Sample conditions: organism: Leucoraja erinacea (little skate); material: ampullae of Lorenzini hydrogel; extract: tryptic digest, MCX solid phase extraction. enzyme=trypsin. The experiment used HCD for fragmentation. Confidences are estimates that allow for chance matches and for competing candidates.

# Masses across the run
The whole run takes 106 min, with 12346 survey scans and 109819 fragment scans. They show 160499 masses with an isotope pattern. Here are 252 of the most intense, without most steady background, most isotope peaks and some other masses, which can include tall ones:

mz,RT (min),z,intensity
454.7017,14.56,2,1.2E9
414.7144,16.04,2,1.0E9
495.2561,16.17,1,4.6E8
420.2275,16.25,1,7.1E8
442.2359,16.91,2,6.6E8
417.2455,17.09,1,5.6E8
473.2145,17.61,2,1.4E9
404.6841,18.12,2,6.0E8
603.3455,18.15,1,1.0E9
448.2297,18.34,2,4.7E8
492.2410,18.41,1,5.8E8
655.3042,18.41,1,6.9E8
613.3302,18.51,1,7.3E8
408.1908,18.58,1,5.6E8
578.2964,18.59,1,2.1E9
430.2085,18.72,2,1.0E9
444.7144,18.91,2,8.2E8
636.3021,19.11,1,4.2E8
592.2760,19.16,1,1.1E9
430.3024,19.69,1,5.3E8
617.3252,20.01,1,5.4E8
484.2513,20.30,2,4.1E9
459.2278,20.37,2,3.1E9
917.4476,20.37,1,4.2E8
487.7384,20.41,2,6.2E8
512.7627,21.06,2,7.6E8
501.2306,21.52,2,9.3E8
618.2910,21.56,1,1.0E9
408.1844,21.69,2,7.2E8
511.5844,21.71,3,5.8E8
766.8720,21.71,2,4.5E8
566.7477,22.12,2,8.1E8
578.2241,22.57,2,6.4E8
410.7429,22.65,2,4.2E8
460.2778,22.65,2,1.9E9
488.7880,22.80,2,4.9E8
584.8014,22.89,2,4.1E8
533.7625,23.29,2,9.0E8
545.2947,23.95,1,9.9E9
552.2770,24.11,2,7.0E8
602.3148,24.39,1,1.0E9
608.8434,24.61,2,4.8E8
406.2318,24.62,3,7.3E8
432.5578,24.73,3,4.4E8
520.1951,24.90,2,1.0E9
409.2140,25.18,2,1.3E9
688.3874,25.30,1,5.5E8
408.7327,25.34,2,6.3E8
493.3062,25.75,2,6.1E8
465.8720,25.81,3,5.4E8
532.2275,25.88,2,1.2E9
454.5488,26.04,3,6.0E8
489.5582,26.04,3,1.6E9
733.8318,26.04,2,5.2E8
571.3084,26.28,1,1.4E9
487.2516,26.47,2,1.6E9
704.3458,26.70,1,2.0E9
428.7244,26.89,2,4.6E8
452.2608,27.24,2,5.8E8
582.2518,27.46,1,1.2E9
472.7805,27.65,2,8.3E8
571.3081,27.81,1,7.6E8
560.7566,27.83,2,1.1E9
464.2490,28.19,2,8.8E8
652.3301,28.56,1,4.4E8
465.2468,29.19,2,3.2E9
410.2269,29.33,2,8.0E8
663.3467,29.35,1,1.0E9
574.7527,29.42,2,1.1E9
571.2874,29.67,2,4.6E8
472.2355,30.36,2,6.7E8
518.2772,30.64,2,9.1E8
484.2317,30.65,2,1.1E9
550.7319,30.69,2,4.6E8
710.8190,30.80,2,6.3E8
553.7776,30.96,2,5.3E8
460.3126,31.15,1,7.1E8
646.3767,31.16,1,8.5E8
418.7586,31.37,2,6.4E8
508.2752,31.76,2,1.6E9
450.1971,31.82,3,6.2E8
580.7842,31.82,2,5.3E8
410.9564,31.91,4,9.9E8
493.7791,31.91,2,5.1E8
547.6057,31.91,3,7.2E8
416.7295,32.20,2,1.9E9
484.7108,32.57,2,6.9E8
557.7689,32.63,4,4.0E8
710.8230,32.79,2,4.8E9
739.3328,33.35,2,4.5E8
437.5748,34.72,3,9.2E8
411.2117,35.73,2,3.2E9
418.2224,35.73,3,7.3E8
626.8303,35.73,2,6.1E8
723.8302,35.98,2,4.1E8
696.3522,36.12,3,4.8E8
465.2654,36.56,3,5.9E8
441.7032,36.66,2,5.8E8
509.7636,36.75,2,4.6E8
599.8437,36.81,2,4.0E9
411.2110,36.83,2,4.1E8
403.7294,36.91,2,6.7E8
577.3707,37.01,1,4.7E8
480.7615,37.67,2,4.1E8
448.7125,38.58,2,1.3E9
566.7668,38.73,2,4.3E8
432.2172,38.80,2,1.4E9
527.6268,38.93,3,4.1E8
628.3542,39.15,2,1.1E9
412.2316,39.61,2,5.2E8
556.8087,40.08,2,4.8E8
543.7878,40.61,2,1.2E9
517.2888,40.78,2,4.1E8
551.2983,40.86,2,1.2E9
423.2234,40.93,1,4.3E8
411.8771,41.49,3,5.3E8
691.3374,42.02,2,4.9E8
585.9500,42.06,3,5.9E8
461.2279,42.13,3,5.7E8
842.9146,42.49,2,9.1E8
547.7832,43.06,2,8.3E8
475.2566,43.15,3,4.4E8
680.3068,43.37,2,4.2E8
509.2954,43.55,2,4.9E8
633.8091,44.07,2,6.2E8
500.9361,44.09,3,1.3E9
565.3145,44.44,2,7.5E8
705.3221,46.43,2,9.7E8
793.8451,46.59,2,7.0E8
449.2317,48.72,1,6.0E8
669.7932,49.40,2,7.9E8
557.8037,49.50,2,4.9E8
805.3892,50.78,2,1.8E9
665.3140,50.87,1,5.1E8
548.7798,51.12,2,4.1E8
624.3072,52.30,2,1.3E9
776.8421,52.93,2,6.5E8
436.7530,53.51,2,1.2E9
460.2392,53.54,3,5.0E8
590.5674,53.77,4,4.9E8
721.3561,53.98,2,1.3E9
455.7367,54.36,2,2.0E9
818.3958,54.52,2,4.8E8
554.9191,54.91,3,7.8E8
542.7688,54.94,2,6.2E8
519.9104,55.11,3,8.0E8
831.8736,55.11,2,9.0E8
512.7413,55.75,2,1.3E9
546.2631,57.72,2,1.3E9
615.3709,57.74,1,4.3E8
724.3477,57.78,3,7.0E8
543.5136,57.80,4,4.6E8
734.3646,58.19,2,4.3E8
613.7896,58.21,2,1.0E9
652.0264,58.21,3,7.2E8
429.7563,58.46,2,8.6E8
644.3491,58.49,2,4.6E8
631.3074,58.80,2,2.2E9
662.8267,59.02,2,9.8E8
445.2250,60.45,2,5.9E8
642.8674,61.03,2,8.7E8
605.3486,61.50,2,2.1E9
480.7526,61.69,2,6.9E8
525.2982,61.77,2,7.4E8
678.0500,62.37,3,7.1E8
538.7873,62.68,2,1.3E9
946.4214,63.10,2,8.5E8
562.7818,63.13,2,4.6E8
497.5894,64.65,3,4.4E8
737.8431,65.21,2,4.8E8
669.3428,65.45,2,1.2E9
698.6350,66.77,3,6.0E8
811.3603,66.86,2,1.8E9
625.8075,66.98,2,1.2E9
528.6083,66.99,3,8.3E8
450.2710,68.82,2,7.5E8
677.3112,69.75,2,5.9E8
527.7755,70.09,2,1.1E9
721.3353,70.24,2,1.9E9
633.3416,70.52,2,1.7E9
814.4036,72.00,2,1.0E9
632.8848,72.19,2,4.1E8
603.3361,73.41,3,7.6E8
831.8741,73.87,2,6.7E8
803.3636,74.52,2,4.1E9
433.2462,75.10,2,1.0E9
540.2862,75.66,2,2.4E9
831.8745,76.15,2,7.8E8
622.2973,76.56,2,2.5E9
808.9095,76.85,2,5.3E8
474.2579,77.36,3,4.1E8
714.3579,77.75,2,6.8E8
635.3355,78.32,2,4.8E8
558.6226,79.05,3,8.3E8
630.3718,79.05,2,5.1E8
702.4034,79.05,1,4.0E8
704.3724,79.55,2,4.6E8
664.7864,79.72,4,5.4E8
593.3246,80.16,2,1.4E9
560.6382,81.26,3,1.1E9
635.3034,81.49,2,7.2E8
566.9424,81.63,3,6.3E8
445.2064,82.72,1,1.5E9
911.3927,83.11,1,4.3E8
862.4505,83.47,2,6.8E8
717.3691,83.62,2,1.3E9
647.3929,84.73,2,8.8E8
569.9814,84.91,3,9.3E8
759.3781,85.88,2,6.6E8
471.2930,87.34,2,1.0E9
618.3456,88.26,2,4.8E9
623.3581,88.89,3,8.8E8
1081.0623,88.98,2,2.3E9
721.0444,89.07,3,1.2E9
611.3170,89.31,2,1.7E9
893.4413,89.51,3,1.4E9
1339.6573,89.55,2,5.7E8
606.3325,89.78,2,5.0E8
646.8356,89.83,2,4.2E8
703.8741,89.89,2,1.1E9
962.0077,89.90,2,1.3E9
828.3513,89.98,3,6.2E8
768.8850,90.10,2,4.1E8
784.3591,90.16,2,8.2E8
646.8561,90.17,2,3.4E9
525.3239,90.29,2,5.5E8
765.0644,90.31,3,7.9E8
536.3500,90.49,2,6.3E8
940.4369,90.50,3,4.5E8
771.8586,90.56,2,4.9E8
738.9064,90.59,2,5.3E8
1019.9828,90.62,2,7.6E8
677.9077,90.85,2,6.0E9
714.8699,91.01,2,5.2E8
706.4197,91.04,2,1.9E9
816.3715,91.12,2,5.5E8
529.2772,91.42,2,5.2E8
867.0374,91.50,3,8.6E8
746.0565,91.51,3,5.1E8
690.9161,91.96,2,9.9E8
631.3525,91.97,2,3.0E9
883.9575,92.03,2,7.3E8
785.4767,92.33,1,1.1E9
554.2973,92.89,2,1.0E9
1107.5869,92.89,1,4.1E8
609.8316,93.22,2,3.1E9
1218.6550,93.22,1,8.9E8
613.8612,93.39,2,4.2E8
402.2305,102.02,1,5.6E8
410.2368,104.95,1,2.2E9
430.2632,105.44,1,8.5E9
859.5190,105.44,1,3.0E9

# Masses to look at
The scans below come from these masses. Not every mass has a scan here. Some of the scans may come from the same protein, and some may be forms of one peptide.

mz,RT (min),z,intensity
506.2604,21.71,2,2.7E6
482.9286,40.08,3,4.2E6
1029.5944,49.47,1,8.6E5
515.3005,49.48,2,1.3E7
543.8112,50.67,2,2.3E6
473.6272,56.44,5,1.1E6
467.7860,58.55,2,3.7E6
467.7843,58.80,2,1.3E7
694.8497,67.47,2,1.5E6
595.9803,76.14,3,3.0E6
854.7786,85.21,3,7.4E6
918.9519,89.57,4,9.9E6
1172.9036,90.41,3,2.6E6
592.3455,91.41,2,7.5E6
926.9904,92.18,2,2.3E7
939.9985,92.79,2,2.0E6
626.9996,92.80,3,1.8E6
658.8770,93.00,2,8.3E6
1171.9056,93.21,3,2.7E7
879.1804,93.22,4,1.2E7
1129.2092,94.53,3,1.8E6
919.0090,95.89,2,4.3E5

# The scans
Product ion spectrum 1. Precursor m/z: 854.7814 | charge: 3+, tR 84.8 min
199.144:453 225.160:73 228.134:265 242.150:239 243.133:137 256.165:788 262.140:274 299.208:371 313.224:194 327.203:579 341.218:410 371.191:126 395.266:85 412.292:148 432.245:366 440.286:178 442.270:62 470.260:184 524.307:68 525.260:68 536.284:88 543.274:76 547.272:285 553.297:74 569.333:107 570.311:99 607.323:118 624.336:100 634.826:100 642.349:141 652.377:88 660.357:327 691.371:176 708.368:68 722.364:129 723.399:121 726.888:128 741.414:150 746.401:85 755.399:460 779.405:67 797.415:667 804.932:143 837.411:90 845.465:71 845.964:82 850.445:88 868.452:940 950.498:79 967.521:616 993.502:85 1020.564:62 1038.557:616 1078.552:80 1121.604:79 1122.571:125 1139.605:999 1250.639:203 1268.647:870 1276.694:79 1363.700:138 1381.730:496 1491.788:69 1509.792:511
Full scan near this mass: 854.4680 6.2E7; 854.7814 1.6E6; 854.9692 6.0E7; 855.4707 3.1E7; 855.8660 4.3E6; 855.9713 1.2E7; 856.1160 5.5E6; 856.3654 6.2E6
Plausible peptides:
1. FQPVHDLTIGVEFGARM[Oxidation]ITIDGK selected as M+2 - more likely than not, 65%
Fragment annotation:
y14-CH4SO(2+)	723.40
y13(2+)	726.89
y14-H2O(2+)	746.40
y14(2+)	755.40
b15-H2O(2+)	797.42
y18-H2O(2+)	967.52
y9	1020.56
b20(2+)	1121.60
y14-H2O	1491.79
y14	1509.79

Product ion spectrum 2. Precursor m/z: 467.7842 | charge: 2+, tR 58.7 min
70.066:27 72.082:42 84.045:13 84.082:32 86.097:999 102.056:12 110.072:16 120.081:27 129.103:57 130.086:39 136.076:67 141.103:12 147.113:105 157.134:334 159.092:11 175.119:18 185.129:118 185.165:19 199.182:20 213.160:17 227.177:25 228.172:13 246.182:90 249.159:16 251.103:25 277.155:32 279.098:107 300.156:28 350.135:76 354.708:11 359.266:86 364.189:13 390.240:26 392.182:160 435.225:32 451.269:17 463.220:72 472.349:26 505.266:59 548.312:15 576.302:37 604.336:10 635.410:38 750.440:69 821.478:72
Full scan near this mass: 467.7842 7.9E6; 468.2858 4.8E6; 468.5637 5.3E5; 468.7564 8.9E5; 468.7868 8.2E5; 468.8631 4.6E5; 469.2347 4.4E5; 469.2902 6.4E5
Plausible peptides:
1. LADYILVK - almost certain, 99%
Fragment annotation:
imm(V)	72.08
imm(K-NH3)	84.08
imm(L/I)	86.10
y1-H2O	129.10
y1-NH3	130.09
imm(Y)	136.08
y1	147.11
a2	157.13
b2	185.13
internal LV-CO	185.17
internal IL-CO	199.18
internal LV	213.16
internal IL	227.18
y2-H2O	228.17
y2	246.18
internal YI-CO	249.16
internal DY-CO	251.10
internal YI	277.16
internal DY	279.10
b3	300.16
internal ADY	350.14
y3	359.27
internal YIL	390.24
internal DYI	392.18
a4	435.23
b4	463.22
y4	472.35
internal DYIL	505.27
a5	548.31
b5	576.30
y5	635.41
y6	750.44
y7	821.48

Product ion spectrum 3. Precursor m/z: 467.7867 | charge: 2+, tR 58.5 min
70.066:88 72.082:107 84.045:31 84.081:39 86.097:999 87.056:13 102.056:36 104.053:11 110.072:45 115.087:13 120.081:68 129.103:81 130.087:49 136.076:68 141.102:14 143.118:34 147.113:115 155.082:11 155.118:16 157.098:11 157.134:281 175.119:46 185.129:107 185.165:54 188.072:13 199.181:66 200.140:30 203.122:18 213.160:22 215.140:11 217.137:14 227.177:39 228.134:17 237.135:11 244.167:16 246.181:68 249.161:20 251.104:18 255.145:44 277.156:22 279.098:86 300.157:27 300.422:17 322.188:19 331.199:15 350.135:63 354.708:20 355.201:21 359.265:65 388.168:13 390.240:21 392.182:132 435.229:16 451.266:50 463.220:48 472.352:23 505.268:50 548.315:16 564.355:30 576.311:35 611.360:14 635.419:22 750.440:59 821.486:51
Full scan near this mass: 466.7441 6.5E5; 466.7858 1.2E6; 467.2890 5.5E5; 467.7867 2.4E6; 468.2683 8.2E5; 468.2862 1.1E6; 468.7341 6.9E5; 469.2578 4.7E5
The same precursor as scan 2 and at about the same time. Recurring here: that scan's b5, y1, y2, y3, y4, y5, y6 and y7.
Plausible peptides:
1. LADYILVK - highly likely, 90%
Fragment annotation:
imm(V)	72.08
imm(K-NH3)	84.08
imm(L/I)	86.10
y1-H2O	129.10
y1-NH3	130.09
imm(Y)	136.08
y1	147.11
a2	157.13
b2	185.13
internal LV-CO	185.17
internal IL-CO	199.18
internal LV	213.16
internal IL	227.18
y2	246.18
internal YI-CO	249.16
internal DY-CO	251.10
internal YI	277.16
internal DY	279.10
b3	300.16
internal ADY	350.14
y3	359.27
internal YIL	390.24
internal DYI	392.18
b4	463.22
y4	472.35
internal DYIL	505.27
b5	576.31
y5	635.42
y6	750.44
y7	821.49

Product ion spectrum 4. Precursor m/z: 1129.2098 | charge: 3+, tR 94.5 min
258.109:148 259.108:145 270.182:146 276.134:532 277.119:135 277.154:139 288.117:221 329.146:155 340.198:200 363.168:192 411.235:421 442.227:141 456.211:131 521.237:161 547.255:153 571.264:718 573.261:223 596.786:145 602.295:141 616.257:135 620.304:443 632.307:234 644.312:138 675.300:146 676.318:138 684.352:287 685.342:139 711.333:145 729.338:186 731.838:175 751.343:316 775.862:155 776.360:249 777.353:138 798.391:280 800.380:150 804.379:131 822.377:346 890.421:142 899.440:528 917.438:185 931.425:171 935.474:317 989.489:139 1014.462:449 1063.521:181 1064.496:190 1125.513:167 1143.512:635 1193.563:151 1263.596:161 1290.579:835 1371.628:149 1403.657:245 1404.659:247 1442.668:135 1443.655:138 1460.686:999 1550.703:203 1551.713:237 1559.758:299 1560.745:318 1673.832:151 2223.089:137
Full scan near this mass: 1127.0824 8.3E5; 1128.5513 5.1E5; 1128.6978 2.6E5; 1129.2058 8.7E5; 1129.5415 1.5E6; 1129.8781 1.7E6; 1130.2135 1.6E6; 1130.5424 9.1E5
Plausible peptides:
1. FQSSAVMALQEASEAYLVGLFEDTNLC[Carbamidomethyl]AIHA - almost certain, 99%
Fragment annotation:
internal QE	258.11
b2-NH3	259.11
internal LVG	270.18
b2	276.13
internal FE	277.12
internal YL	277.15
internal EAS	288.12
internal QEA	329.15
y3	340.20
b3	363.17
y4	411.24
internal ALQE	442.23
b5	521.24
y5	571.26
b6-H2O	602.30
b6	620.30
y6	684.35
b7	751.34
y7	798.39
b8-H2O	804.38
b8	822.38
y8	899.44
b9	935.47
y9	1014.46
b10	1063.52
y10-H2O	1125.51
y10	1143.51
b12	1263.60
y11	1290.58
y12	1403.66
y12 iso1	1404.66
y13-H2O	1442.67
y13-NH3	1443.66
y13	1460.69
b15	1550.70
b15 iso1	1551.71
y14	1559.76

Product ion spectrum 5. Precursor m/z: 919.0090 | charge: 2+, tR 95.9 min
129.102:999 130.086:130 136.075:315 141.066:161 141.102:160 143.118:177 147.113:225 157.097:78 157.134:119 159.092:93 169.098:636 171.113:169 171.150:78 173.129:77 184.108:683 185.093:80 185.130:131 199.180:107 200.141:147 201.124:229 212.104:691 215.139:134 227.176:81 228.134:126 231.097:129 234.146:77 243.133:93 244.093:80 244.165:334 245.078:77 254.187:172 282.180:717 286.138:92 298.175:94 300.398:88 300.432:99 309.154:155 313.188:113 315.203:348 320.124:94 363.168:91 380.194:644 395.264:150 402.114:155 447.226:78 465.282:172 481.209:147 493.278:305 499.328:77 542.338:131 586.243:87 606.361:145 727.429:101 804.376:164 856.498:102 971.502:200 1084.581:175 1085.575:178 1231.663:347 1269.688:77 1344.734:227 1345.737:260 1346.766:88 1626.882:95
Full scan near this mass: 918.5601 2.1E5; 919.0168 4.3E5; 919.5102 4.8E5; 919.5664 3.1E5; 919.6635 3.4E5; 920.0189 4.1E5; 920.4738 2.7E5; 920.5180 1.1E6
Plausible peptides:
1. [Delta:H(2)C(2)]-NAPAIIFIDELDAIAPK - highly likely, 90%
Fragment annotation:
y1-H2O	129.10
y1-NH3	130.09
b1	141.07
internal AP-CO	141.10
y1	147.11
internal AI-CO	157.13
internal AP	169.10
a2	184.11
internal AI	185.13
internal II-CO	199.18
b2	212.10
internal EL-CO	215.14
internal II	227.18
internal EL	243.13
y2	244.17
internal DE	245.08
internal PAI	282.18
y3-NH3	298.18
b3	309.15
y3	315.20
b4-NH3	363.17
b4	380.19
internal PAII	395.26
a5	465.28
b5	493.28
y5	499.33
internal PAIIF	542.34
b6	606.36
y7	727.43
y9	971.50
y10	1084.58
y11	1231.66
y12	1344.73
y12 iso1	1345.74

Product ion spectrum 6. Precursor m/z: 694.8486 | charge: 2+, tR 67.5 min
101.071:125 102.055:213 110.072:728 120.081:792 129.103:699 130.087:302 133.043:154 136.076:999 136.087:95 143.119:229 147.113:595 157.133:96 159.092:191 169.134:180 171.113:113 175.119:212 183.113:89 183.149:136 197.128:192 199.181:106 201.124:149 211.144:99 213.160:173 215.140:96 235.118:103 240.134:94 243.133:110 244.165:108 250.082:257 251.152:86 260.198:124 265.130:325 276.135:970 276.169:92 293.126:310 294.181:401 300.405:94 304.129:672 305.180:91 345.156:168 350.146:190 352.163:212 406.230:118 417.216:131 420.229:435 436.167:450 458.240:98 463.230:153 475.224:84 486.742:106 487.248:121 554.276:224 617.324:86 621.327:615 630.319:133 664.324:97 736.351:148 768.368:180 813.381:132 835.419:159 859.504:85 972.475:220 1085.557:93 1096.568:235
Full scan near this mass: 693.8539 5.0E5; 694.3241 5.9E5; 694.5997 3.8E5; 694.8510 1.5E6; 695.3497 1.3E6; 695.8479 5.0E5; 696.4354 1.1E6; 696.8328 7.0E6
Plausible peptides:
1. [Delta:H(2)C(2)]-EHGLIFMETSAK - more likely than not, 75%
Fragment annotation:
imm(E)	102.06
imm(H)	110.07
imm(F)	120.08
y1-H2O	129.10
y1-NH3	130.09
y1	147.11
y2-NH3	201.12
a2	265.13
b2	293.13
y3	305.18
b3	350.15
y4	406.23
b4	463.23
y11(2+)	617.32
y7	813.38
y10	1096.57

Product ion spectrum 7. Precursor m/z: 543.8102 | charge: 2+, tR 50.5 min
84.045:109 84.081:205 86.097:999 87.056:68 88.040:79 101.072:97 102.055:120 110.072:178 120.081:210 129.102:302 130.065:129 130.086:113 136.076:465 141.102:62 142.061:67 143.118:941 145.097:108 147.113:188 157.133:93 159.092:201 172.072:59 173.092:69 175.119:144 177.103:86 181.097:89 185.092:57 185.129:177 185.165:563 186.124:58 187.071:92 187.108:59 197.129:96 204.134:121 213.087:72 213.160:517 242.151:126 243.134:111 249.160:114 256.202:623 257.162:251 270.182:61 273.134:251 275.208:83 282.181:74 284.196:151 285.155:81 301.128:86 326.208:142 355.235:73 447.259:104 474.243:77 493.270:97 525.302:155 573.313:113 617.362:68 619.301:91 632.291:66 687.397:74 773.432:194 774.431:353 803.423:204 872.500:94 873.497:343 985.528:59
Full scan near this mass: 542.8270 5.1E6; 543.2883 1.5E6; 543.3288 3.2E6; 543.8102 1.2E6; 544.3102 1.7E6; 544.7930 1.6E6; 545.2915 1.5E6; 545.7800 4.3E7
Plausible peptides:
1. [Carbamidomethyl]-LLALGDSGVGK - more likely than not, 70%
Fragment annotation:
imm(K-NH3)	84.08
imm(L/I)	86.10
imm(D)	88.04
y1-H2O	129.10
y1-NH3	130.09
a1	143.12
y1	147.11
y2-H2O	186.12
y2-NH3	187.11
y2	204.13
internal ALG	242.15
a2	256.20
y6-NH3(2+)	273.13
b2	284.20
b3	355.24
y5	447.26
y7	619.30
y9	803.42

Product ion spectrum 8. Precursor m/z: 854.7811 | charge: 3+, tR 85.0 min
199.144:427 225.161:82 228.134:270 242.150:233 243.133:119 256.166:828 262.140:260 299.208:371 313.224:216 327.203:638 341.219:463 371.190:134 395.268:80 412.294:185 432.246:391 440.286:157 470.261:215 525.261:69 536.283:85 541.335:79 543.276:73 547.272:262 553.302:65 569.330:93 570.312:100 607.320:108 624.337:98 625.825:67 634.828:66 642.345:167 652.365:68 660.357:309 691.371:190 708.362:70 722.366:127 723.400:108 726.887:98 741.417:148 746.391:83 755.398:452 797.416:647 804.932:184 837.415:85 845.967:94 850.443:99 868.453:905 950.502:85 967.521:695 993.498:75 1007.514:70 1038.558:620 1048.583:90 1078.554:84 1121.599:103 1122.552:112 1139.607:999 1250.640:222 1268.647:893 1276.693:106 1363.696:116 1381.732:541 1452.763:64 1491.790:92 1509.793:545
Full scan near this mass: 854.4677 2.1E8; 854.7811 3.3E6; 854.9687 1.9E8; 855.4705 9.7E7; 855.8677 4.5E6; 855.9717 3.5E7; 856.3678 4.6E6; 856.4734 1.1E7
Plausible peptides:
1. FQPVHDLTIGVEFGARM[Oxidation]ITIDGK selected as M+2 - less likely, 30%
Fragment annotation:
y4	432.25
y14-CH4SO(2+)	723.40
y13(2+)	726.89
y14-H2O(2+)	746.39
y14(2+)	755.40
b15-H2O(2+)	797.42
y18-H2O(2+)	967.52
b20(2+)	1121.60
y13	1452.76
y14-H2O	1491.79
y14	1509.79

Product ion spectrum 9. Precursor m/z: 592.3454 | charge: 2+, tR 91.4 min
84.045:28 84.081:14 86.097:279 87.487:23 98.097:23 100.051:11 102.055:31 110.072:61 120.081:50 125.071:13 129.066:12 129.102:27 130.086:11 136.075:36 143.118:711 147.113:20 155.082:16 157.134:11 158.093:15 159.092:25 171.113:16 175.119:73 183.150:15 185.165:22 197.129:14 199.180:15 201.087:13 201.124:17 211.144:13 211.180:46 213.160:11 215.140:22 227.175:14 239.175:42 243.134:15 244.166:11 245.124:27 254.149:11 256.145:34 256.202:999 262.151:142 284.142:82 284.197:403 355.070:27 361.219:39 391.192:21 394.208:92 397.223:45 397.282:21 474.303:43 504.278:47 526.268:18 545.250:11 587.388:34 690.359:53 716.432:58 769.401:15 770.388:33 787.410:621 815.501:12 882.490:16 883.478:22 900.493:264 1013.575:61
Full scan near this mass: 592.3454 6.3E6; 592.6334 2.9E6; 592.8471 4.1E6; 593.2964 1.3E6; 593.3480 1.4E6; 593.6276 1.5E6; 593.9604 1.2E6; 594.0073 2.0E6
Plausible peptides:
1. [Carbamidomethyl]-LLLPWLESR - highly likely, 85%
Fragment annotation:
imm(E-H2O)	84.05
imm(L/I)	86.10
imm(E)	102.06
a1	143.12
y1-NH3	158.09
imm(W)	159.09
b1	171.11
y1	175.12
internal LP-CO	183.15
internal LL-CO	199.18
internal LP	211.14
internal LE-CO	215.14
internal LL	227.18
internal LE	243.13
y2-NH3	245.12
a2	256.20
y2	262.15
b2	284.20
y3	391.19
y6(2+)	394.21
internal LPW	397.22
b3	397.28
y4	504.28
internal PWLE	526.27
y5	690.36
y6-H2O	769.40
y6-NH3	770.39
y6	787.41
y7-H2O	882.49
y7	900.49
y8	1013.58

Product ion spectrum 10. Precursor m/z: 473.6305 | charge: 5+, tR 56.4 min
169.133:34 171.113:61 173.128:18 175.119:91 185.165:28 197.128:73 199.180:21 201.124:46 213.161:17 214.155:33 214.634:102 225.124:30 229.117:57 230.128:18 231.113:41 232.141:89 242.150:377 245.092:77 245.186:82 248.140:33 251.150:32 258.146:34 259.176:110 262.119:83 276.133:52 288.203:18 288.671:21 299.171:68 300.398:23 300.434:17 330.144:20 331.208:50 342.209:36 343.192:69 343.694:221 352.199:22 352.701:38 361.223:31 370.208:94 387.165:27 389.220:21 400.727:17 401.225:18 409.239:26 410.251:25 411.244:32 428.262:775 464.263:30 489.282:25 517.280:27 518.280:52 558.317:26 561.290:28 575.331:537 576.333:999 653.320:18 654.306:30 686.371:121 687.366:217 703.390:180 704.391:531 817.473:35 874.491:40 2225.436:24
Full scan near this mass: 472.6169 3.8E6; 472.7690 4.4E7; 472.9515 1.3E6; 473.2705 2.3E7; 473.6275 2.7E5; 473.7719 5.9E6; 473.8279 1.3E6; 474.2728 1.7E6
Plausible peptides: unknown

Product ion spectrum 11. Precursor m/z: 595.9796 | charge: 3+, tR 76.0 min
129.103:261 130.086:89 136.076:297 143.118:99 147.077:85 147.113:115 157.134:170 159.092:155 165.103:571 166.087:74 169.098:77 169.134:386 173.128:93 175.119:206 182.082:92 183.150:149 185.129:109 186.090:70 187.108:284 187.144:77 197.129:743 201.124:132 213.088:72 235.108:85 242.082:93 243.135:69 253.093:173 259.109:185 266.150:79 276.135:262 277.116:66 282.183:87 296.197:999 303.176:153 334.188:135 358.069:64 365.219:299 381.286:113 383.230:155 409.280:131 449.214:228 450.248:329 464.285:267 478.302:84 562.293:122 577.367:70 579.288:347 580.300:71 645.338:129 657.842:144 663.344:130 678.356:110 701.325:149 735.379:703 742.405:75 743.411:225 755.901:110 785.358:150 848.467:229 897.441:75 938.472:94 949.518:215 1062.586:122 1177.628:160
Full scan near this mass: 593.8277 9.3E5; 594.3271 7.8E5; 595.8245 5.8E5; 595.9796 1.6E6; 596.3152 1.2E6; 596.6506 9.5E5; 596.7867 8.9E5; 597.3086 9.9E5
Plausible peptides:
1. FQPVHDLTIGVEFGAR - almost certain, 99%
Fragment annotation:
y1	175.12
b2-NH3	259.11
b2	276.14
y3	303.18
internal PVH	334.19
internal PVHD	449.21
y4	450.25
y5	579.29
y11-H2O(2+)	580.30
y12(2+)	657.84
internal PVHDLT	663.34
y6	678.36
y7	735.38
y14(2+)	755.90
y8	848.47
b8	938.47
y9	949.52
y10	1062.59
y11	1177.63

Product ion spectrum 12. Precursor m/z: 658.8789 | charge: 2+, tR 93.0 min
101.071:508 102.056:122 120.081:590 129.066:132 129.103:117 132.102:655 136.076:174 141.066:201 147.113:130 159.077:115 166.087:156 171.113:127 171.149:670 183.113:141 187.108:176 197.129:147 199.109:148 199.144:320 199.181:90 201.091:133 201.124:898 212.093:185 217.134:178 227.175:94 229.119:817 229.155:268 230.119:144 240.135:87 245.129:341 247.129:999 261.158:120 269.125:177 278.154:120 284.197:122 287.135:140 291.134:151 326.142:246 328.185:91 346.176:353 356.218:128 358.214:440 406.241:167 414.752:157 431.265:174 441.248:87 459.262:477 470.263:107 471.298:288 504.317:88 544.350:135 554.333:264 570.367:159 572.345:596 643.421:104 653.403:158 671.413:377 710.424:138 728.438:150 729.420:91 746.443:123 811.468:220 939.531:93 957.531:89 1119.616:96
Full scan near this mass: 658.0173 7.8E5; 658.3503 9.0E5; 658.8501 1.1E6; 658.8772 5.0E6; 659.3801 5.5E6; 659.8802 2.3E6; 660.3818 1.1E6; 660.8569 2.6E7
Plausible peptides:
1. TPFLLVGTQIDL - almost certain, 99%
Fragment annotation:
imm(Q)	101.07
imm(F)	120.08
y1	132.10
internal GT-H2O	141.07
internal GT	159.08
a2	171.11
b2	199.11
internal LL-CO	199.18
internal PF-CO	217.13
internal LL	227.18
y2-H2O	229.12
internal PF	245.13
y2	247.13
internal FL	261.16
internal GTQ-H2O	269.13
internal GTQ	287.14
b3	346.18
internal PFL	358.21
a4	431.27
b4-H2O	441.25
b4	459.26
y4-H2O	470.26
internal PFLL	471.30
a5	544.35
b5-H2O	554.33
internal PFLLV	570.37
b5	572.35
a6	643.42
b6-H2O	653.40
b6	671.41
b7-H2O	710.42
b7	728.44
b8-H2O	811.47
b9-H2O	939.53
b9	957.53

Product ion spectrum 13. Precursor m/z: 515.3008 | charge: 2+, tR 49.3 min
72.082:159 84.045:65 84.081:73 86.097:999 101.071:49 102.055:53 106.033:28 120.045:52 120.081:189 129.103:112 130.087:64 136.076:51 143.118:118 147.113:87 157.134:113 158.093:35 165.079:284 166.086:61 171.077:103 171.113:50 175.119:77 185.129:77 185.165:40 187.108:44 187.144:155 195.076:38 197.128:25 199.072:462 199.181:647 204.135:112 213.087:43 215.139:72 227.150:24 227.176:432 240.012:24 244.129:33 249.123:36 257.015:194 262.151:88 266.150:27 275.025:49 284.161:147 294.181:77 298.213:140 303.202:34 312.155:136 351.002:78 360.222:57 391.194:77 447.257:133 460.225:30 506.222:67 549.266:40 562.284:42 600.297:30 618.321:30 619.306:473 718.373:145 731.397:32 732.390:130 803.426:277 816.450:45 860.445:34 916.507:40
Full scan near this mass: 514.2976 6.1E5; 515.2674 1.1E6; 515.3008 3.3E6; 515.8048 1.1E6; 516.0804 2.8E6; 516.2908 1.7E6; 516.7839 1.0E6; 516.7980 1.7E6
Plausible peptides:
1. LLALGDSGVGK - almost certain, 99%
Fragment annotation:
imm(V)	72.08
imm(K-NH3)	84.08
imm(L/I)	86.10
y1-H2O	129.10
y1-NH3	130.09
internal LG-CO	143.12
y1	147.11
internal LA-CO	157.13
internal LG	171.11
internal LA	185.13
y2-NH3	187.11
a2	199.18
y2	204.14
b2	227.18
internal SGV	244.13
b3	298.21
y3	303.20
y4	360.22
y5	447.26
y6	562.28
y7	619.31
y8	732.39
y9	803.43
y10	916.51

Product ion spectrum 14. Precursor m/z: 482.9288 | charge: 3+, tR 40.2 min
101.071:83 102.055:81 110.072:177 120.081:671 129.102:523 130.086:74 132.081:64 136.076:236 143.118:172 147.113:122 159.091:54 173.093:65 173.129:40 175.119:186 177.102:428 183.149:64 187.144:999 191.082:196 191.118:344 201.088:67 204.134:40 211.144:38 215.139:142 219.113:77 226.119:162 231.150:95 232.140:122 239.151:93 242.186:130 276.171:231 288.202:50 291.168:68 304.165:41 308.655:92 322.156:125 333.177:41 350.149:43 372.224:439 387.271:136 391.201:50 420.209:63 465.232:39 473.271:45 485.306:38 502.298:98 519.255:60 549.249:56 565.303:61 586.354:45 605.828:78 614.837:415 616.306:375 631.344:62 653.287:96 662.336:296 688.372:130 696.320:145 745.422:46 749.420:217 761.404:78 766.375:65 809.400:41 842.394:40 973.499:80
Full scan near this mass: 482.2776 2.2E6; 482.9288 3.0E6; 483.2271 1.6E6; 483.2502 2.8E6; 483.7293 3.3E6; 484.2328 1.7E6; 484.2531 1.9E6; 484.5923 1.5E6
Plausible peptides:
1. AFVRPSGTEDIVR - almost certain, 99%
Fragment annotation:
imm(E)	102.06
imm(F)	120.08
y1	175.12
a2	191.12
b2	219.11
y3	387.27
y4	502.30
y10(2+)	565.30
y11-H2O(2+)	605.83
y11(2+)	614.84
y5	631.34
y12(2+)	688.37
y9	973.50

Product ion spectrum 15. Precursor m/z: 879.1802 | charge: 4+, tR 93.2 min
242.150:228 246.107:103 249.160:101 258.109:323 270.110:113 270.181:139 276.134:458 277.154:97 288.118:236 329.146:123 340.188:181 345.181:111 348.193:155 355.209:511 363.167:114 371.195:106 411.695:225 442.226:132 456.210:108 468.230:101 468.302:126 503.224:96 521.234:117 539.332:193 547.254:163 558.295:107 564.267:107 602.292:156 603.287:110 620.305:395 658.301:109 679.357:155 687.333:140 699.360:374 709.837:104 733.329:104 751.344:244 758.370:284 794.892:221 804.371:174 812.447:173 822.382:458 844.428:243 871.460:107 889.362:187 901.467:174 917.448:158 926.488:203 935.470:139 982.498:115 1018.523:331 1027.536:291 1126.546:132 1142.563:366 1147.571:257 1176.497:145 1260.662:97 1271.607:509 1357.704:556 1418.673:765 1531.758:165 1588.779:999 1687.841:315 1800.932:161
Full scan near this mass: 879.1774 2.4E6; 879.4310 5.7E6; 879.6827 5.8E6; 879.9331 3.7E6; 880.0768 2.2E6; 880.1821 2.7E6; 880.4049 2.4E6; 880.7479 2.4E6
Relative to scan 4, the neutral mass is about 128.08 Da heavier. Recurring here: that scan's b2, b3, b5, b6, b7, b8 and b9. Shifted by that mass: that scan's y4 to 539.33 (y5 here), y5 to 699.36 (y6 here), y6 to 812.45 (y7 here), y7 to 926.49 (y8 here), y8 to 1027.54 (y9 here).
Plausible peptides:
1. FQSSAVMALQEASEAYLVGLFEDTNLC[Carbamidomethyl]AIHAK - almost certain, 99%
Fragment annotation:
internal LQ	242.15
internal SSA	246.11
internal YL-CO	249.16
internal QE	258.11
internal EAS-H2O	270.11
internal LVG	270.18
b2	276.13
internal YL	277.15
internal EAS	288.12
internal QEA	329.15
internal AYL	348.19
y3	355.21
b3	363.17
internal LQE	371.20
internal ALQE	442.23
b5-H2O	503.22
b5	521.23
y5	539.33
b6-H2O	602.29
b6	620.31
y6	699.36
y12(2+)	709.84
b7-H2O	733.33
b7	751.34
y14(2+)	794.89
b8-H2O	804.37
y7	812.45
b8	822.38
y15(2+)	844.43
b9-H2O	917.45
y8	926.49
b9	935.47
y17(2+)	982.50
y9	1027.54
y10	1142.56
y11	1271.61
y12	1418.67
y13	1531.76
y14	1588.78
y15	1687.84
y16	1800.93

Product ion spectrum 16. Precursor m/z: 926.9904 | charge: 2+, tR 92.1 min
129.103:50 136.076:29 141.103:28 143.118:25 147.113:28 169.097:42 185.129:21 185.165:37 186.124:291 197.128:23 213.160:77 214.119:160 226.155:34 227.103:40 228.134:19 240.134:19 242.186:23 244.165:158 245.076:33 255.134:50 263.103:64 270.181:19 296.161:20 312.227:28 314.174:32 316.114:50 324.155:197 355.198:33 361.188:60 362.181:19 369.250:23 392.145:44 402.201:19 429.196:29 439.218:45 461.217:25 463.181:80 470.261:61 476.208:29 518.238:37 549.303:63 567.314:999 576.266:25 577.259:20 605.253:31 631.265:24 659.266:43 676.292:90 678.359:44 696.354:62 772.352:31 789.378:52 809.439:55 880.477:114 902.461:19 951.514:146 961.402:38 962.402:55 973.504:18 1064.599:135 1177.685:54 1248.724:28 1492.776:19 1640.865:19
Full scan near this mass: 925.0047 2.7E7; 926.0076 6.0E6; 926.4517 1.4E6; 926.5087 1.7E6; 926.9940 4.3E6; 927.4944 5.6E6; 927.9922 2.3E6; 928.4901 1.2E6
Plausible peptides:
1. NVFDEAILAALEPPEPK - almost certain, 99%
Fragment annotation:
y1-H2O	129.10
y1	147.11
internal AI	185.13
a2	186.12
b2	214.12
y2-H2O	226.16
internal EP	227.10
y2	244.17
internal DE	245.08
internal FD	263.10
internal EAI-H2O	296.16
internal EAI	314.17
internal DEA	316.11
internal EPP	324.16
y3-H2O	355.20
b3	361.19
internal AILA	369.25
internal FDE	392.15
internal DEAI	429.20
internal FDEA	463.18
y4	470.26
y5-H2O	549.30
y5	567.31
a5	577.26
b5	605.25
b6-NH3	659.27
b6	676.29
y6	696.35
b7-NH3	772.35
b7	789.38
y7	809.44
y8	880.48
b8	902.46
y9	951.51
b9	973.50
y10	1064.60
y11	1177.69
y12	1248.72
y14	1492.78

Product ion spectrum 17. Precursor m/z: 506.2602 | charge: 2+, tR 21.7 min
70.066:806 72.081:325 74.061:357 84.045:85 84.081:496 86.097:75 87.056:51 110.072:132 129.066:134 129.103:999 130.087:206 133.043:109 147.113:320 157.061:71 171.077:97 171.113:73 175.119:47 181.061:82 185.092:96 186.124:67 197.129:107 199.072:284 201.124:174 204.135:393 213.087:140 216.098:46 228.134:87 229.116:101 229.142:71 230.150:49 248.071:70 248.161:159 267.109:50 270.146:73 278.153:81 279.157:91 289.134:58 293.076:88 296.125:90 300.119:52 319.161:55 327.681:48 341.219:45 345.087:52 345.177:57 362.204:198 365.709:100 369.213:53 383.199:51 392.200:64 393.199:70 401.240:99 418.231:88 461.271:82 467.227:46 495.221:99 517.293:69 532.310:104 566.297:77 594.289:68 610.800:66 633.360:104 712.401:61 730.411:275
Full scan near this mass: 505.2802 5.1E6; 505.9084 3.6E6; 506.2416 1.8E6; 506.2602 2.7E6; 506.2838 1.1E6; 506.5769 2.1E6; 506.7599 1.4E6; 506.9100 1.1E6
Plausible peptides:
1. VEQ[Deamidated]HVVDGK - almost certain, 99%
Fragment annotation:
imm(V)	72.08
imm(E-H2O)	84.05
imm(K-NH3)	84.08
imm(H)	110.07
y1-H2O	129.10
y1-NH3	130.09
y1	147.11
y2-H2O	186.12
a2	201.12
y2	204.14
b2	229.12
b5-NH3(2+)	289.13
y3	319.16
y6(2+)	327.68
y7-H2O(2+)	383.20
y7(2+)	392.20
y4	418.23
a4	467.23
b4	495.22
y5	517.29
a5	566.30
b5	594.29

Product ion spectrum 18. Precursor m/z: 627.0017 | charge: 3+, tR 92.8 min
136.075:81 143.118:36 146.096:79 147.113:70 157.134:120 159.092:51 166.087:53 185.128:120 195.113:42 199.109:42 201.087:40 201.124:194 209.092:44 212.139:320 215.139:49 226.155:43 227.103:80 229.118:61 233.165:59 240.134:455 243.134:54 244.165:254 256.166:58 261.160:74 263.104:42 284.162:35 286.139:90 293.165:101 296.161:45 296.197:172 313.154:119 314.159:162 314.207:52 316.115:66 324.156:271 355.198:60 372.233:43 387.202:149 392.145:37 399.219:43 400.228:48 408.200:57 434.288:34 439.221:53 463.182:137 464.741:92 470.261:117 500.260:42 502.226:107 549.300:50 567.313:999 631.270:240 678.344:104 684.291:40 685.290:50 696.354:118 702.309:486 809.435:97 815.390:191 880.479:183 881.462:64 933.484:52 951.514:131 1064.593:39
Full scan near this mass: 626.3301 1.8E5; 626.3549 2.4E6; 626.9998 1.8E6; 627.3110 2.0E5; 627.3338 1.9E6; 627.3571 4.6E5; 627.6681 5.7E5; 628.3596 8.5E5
Compared with scan 16, the neutral mass is about 26.02 Da heavier. Shared peaks include that scan's y2, y4, y5, y6, y7, y8, y9 and y10. Shifted by that mass: scan 16's b2 to 240.13, b3 to 387.20, b5 to 631.27, b6 to 702.31, b7 to 815.39.
Plausible peptides:
1. [Delta:H(2)C(2)]-NVFDEAILAALEPPEPK - highly likely, 90%
Fragment annotation:
y1	147.11
internal AI-CO	157.13
internal AI	185.13
internal PP	195.11
internal EP-CO	199.11
internal EA	201.09
internal EP-H2O	209.09
a2	212.14
internal LE-CO	215.14
y2-H2O	226.16
internal EP	227.10
b2	240.13
internal LE	243.13
y2	244.17
internal LAA	256.17
internal FD	263.10
y5(2+)	284.16
internal DEA	316.12
internal EPP	324.16
y3-H2O	355.20
b3	387.20
internal FDE	392.15
internal FDEA	463.18
y4	470.26
b4	502.23
y5-H2O	549.30
y5	567.31
b5	631.27
y6-H2O	678.34
b6-H2O	684.29
b6-NH3	685.29
y6	696.35
b6	702.31
y7	809.44
b7	815.39
y8	880.48
y9	951.51
y10	1064.59

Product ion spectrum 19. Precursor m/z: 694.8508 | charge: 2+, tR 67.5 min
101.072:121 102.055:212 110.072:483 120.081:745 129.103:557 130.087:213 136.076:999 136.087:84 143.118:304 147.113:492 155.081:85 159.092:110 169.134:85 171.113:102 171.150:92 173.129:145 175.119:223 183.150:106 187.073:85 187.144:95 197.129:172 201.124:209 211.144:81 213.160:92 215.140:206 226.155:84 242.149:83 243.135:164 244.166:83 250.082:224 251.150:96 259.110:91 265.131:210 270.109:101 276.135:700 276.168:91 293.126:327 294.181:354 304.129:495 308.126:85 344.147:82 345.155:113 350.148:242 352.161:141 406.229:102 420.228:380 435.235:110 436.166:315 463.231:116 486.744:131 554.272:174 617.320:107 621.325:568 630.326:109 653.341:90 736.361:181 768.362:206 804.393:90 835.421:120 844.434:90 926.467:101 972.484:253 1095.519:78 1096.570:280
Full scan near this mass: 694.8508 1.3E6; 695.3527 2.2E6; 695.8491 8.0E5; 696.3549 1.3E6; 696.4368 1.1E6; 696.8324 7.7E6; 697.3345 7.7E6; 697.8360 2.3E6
Plausible peptides:
1. [Delta:H(2)C(2)]-EHGLIFMETSAK - more likely than not, 70%
Fragment annotation:
imm(E)	102.06
imm(H)	110.07
imm(F)	120.08
y1-H2O	129.10
y1-NH3	130.09
y1	147.11
y2-NH3	201.12
a2	265.13
b2	293.13
b3	350.15
y4	406.23
a4	435.24
b4	463.23
y11(2+)	617.32
y8	926.47
y10	1096.57

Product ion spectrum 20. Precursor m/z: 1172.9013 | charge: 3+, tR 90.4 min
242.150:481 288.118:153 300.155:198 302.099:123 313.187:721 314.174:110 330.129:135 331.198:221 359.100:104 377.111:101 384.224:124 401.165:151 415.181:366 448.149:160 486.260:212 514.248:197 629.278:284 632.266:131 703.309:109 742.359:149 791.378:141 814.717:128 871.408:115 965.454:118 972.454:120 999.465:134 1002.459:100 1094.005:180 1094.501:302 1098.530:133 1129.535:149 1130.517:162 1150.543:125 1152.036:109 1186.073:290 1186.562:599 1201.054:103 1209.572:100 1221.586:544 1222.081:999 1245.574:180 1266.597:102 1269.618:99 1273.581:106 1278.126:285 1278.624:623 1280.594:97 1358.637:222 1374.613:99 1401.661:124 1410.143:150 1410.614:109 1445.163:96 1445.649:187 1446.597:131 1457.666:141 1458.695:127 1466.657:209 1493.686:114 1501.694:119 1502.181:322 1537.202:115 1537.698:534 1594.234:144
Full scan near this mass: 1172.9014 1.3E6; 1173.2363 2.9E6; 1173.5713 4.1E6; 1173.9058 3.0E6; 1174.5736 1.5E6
Plausible peptides:
1. LADDVDLEQVANETHGHVGADLAALC[Carbamidomethyl]SEAALQAI - almost certain, 99%
Fragment annotation:
internal SEA	288.12
b3	300.16
internal ADD	302.10
y3-H2O	313.19
y3-NH3	314.17
internal DDV	330.13
y3	331.20
internal C[Carbamidomethyl]SE-H2O	359.10
internal C[Carbamidomethyl]SE	377.11
internal AALQ	384.22
internal ADDV	401.17
b4	415.18
internal C[Carbamidomethyl]SEA	448.15
b5	514.25
b6	629.28
b7	742.36
b8	871.41
b18(2+)	972.45
b9	999.47
b21(2+)	1094.01
b21(2+) iso1	1094.50
b10	1098.53
y11-NH3	1129.54
b22(2+)	1150.54
b23(2+)	1186.07
b24(2+)	1221.59
b24(2+) iso1	1222.08
b12-NH3	1266.60
b25-NH3(2+)	1269.62
b25(2+)	1278.13
b25(2+) iso1	1278.62
b27(2+)	1401.66
b28-NH3(2+)	1457.67
y29-NH3(2+)	1493.69
b29(2+)	1501.69
b30(2+)	1537.20

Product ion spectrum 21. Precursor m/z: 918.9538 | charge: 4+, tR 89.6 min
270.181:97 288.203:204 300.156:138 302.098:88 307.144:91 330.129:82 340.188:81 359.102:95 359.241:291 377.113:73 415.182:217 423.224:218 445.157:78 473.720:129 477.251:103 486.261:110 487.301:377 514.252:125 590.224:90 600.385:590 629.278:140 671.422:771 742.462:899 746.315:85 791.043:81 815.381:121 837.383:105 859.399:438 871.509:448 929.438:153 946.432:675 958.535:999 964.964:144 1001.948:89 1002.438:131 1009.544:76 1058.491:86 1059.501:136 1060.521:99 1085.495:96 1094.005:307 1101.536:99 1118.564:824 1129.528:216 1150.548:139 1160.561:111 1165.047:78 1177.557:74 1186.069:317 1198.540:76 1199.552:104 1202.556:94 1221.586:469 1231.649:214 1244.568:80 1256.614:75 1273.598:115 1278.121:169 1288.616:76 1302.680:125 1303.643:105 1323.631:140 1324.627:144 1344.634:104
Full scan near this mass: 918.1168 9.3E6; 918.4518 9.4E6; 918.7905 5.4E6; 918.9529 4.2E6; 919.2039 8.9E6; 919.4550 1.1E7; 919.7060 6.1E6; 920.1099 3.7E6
Compared with scan 20, the neutral mass is about 156.10 Da heavier. Shared peaks include that scan's b4, b5, b6, b21(2+), b22(2+), b23(2+), b24(2+) and b25(2+). Shifted by that mass: scan 20's y3 to 487.30 (y4 here).
Plausible peptides:
1. LADDVDLEQVANETHGHVGADLAALC[Carbamidomethyl]SEAALQAIR - almost certain, 99%
Fragment annotation:
y2	288.20
b3	300.16
internal ADD	302.10
internal DDV	330.13
internal C[Carbamidomethyl]SE-H2O	359.10
y3	359.24
internal C[Carbamidomethyl]SE	377.11
b4	415.18
internal DDVD	445.16
y4	487.30
b5	514.25
y5	600.39
b6	629.28
y6	671.42
y7	742.46
b23(3+)	791.04
y8	871.51
y9	958.54
b21-NH3(2+)	1085.50
b21(2+)	1094.01
y10-NH3	1101.54
y10	1118.56
b22(2+)	1150.55
b23-NH3(2+)	1177.56
b23(2+)	1186.07
b24(2+)	1221.59
y11	1231.65
b25(2+)	1278.12
y12	1302.68

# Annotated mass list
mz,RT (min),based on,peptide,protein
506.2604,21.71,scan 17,VEQ[Deamidated]HVVDGK,RTCB
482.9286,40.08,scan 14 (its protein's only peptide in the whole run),AFVRPSGTEDIVR,PGM3 (rests on one peptide)
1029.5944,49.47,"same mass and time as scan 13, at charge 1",LLALGDSGVGK,RAB27B
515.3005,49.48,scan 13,LLALGDSGVGK,RAB27B
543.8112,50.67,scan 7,[Carbamidomethyl]-LLALGDSGVGK (uncertain),"RAB27B, if the peptide is right"
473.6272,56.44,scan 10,unknown,-
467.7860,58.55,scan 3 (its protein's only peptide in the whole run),LADYILVK,OTOGL (rests on one peptide)
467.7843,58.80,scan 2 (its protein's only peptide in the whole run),LADYILVK,OTOGL (rests on one peptide)
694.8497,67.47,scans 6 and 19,[Delta:H(2)C(2)]-EHGLIFMETSAK (uncertain),"RAB2A (or a close relative), if the peptide is right"
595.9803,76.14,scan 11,FQPVHDLTIGVEFGAR,RAB2A (or a close relative)
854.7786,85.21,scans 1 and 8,FQPVHDLTIGVEFGARM[Oxidation]ITIDGK selected as M+2 (uncertain),"RAB2A, if the peptide is right"
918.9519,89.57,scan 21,LADDVDLEQVANETHGHVGADLAALC[Carbamidomethyl]SEAALQAIR,VCP
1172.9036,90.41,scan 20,LADDVDLEQVANETHGHVGADLAALC[Carbamidomethyl]SEAALQAI,VCP
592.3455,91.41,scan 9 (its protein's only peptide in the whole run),[Carbamidomethyl]-LLLPWLESR,CLTCL1 (rests on one peptide)
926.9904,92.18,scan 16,NVFDEAILAALEPPEPK,CDC42
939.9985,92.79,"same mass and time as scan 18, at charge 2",[Delta:H(2)C(2)]-NVFDEAILAALEPPEPK,CDC42
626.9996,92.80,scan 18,[Delta:H(2)C(2)]-NVFDEAILAALEPPEPK,CDC42
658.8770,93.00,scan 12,TPFLLVGTQIDL,CDC42
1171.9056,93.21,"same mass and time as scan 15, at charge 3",FQSSAVMALQEASEAYLVGLFEDTNLC[Carbamidomethyl]AIHAK,Histone H4 (A0A1S4ENC7)
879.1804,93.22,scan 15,FQSSAVMALQEASEAYLVGLFEDTNLC[Carbamidomethyl]AIHAK,Histone H4 (A0A1S4ENC7)
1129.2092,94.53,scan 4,FQSSAVMALQEASEAYLVGLFEDTNLC[Carbamidomethyl]AIHA,Histone H4 (A0A1S4ENC7)
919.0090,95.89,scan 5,[Delta:H(2)C(2)]-NAPAIIFIDELDAIAPK,VCP

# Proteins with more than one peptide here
- Scans 4 and 15: 2 peptides of Histone H4 (LOC103519435, A0A1S4ENC7, Diaphorina citri). These scans cover residues 199-230 of its 239 residues.
- Scans 5, 20 and 21: 3 peptides of Transitional endoplasmic reticulum ATPase (VCP, P55072, Homo sapiens). These scans cover residues 296-312 and 390-424 of its 806 residues.
- Scans 12, 16 and 18: 2 peptides of Cell division control protein 42 homolog (CDC42, P60953, Homo sapiens). These scans cover residues 108-119 and 167-183 of its 191 residues.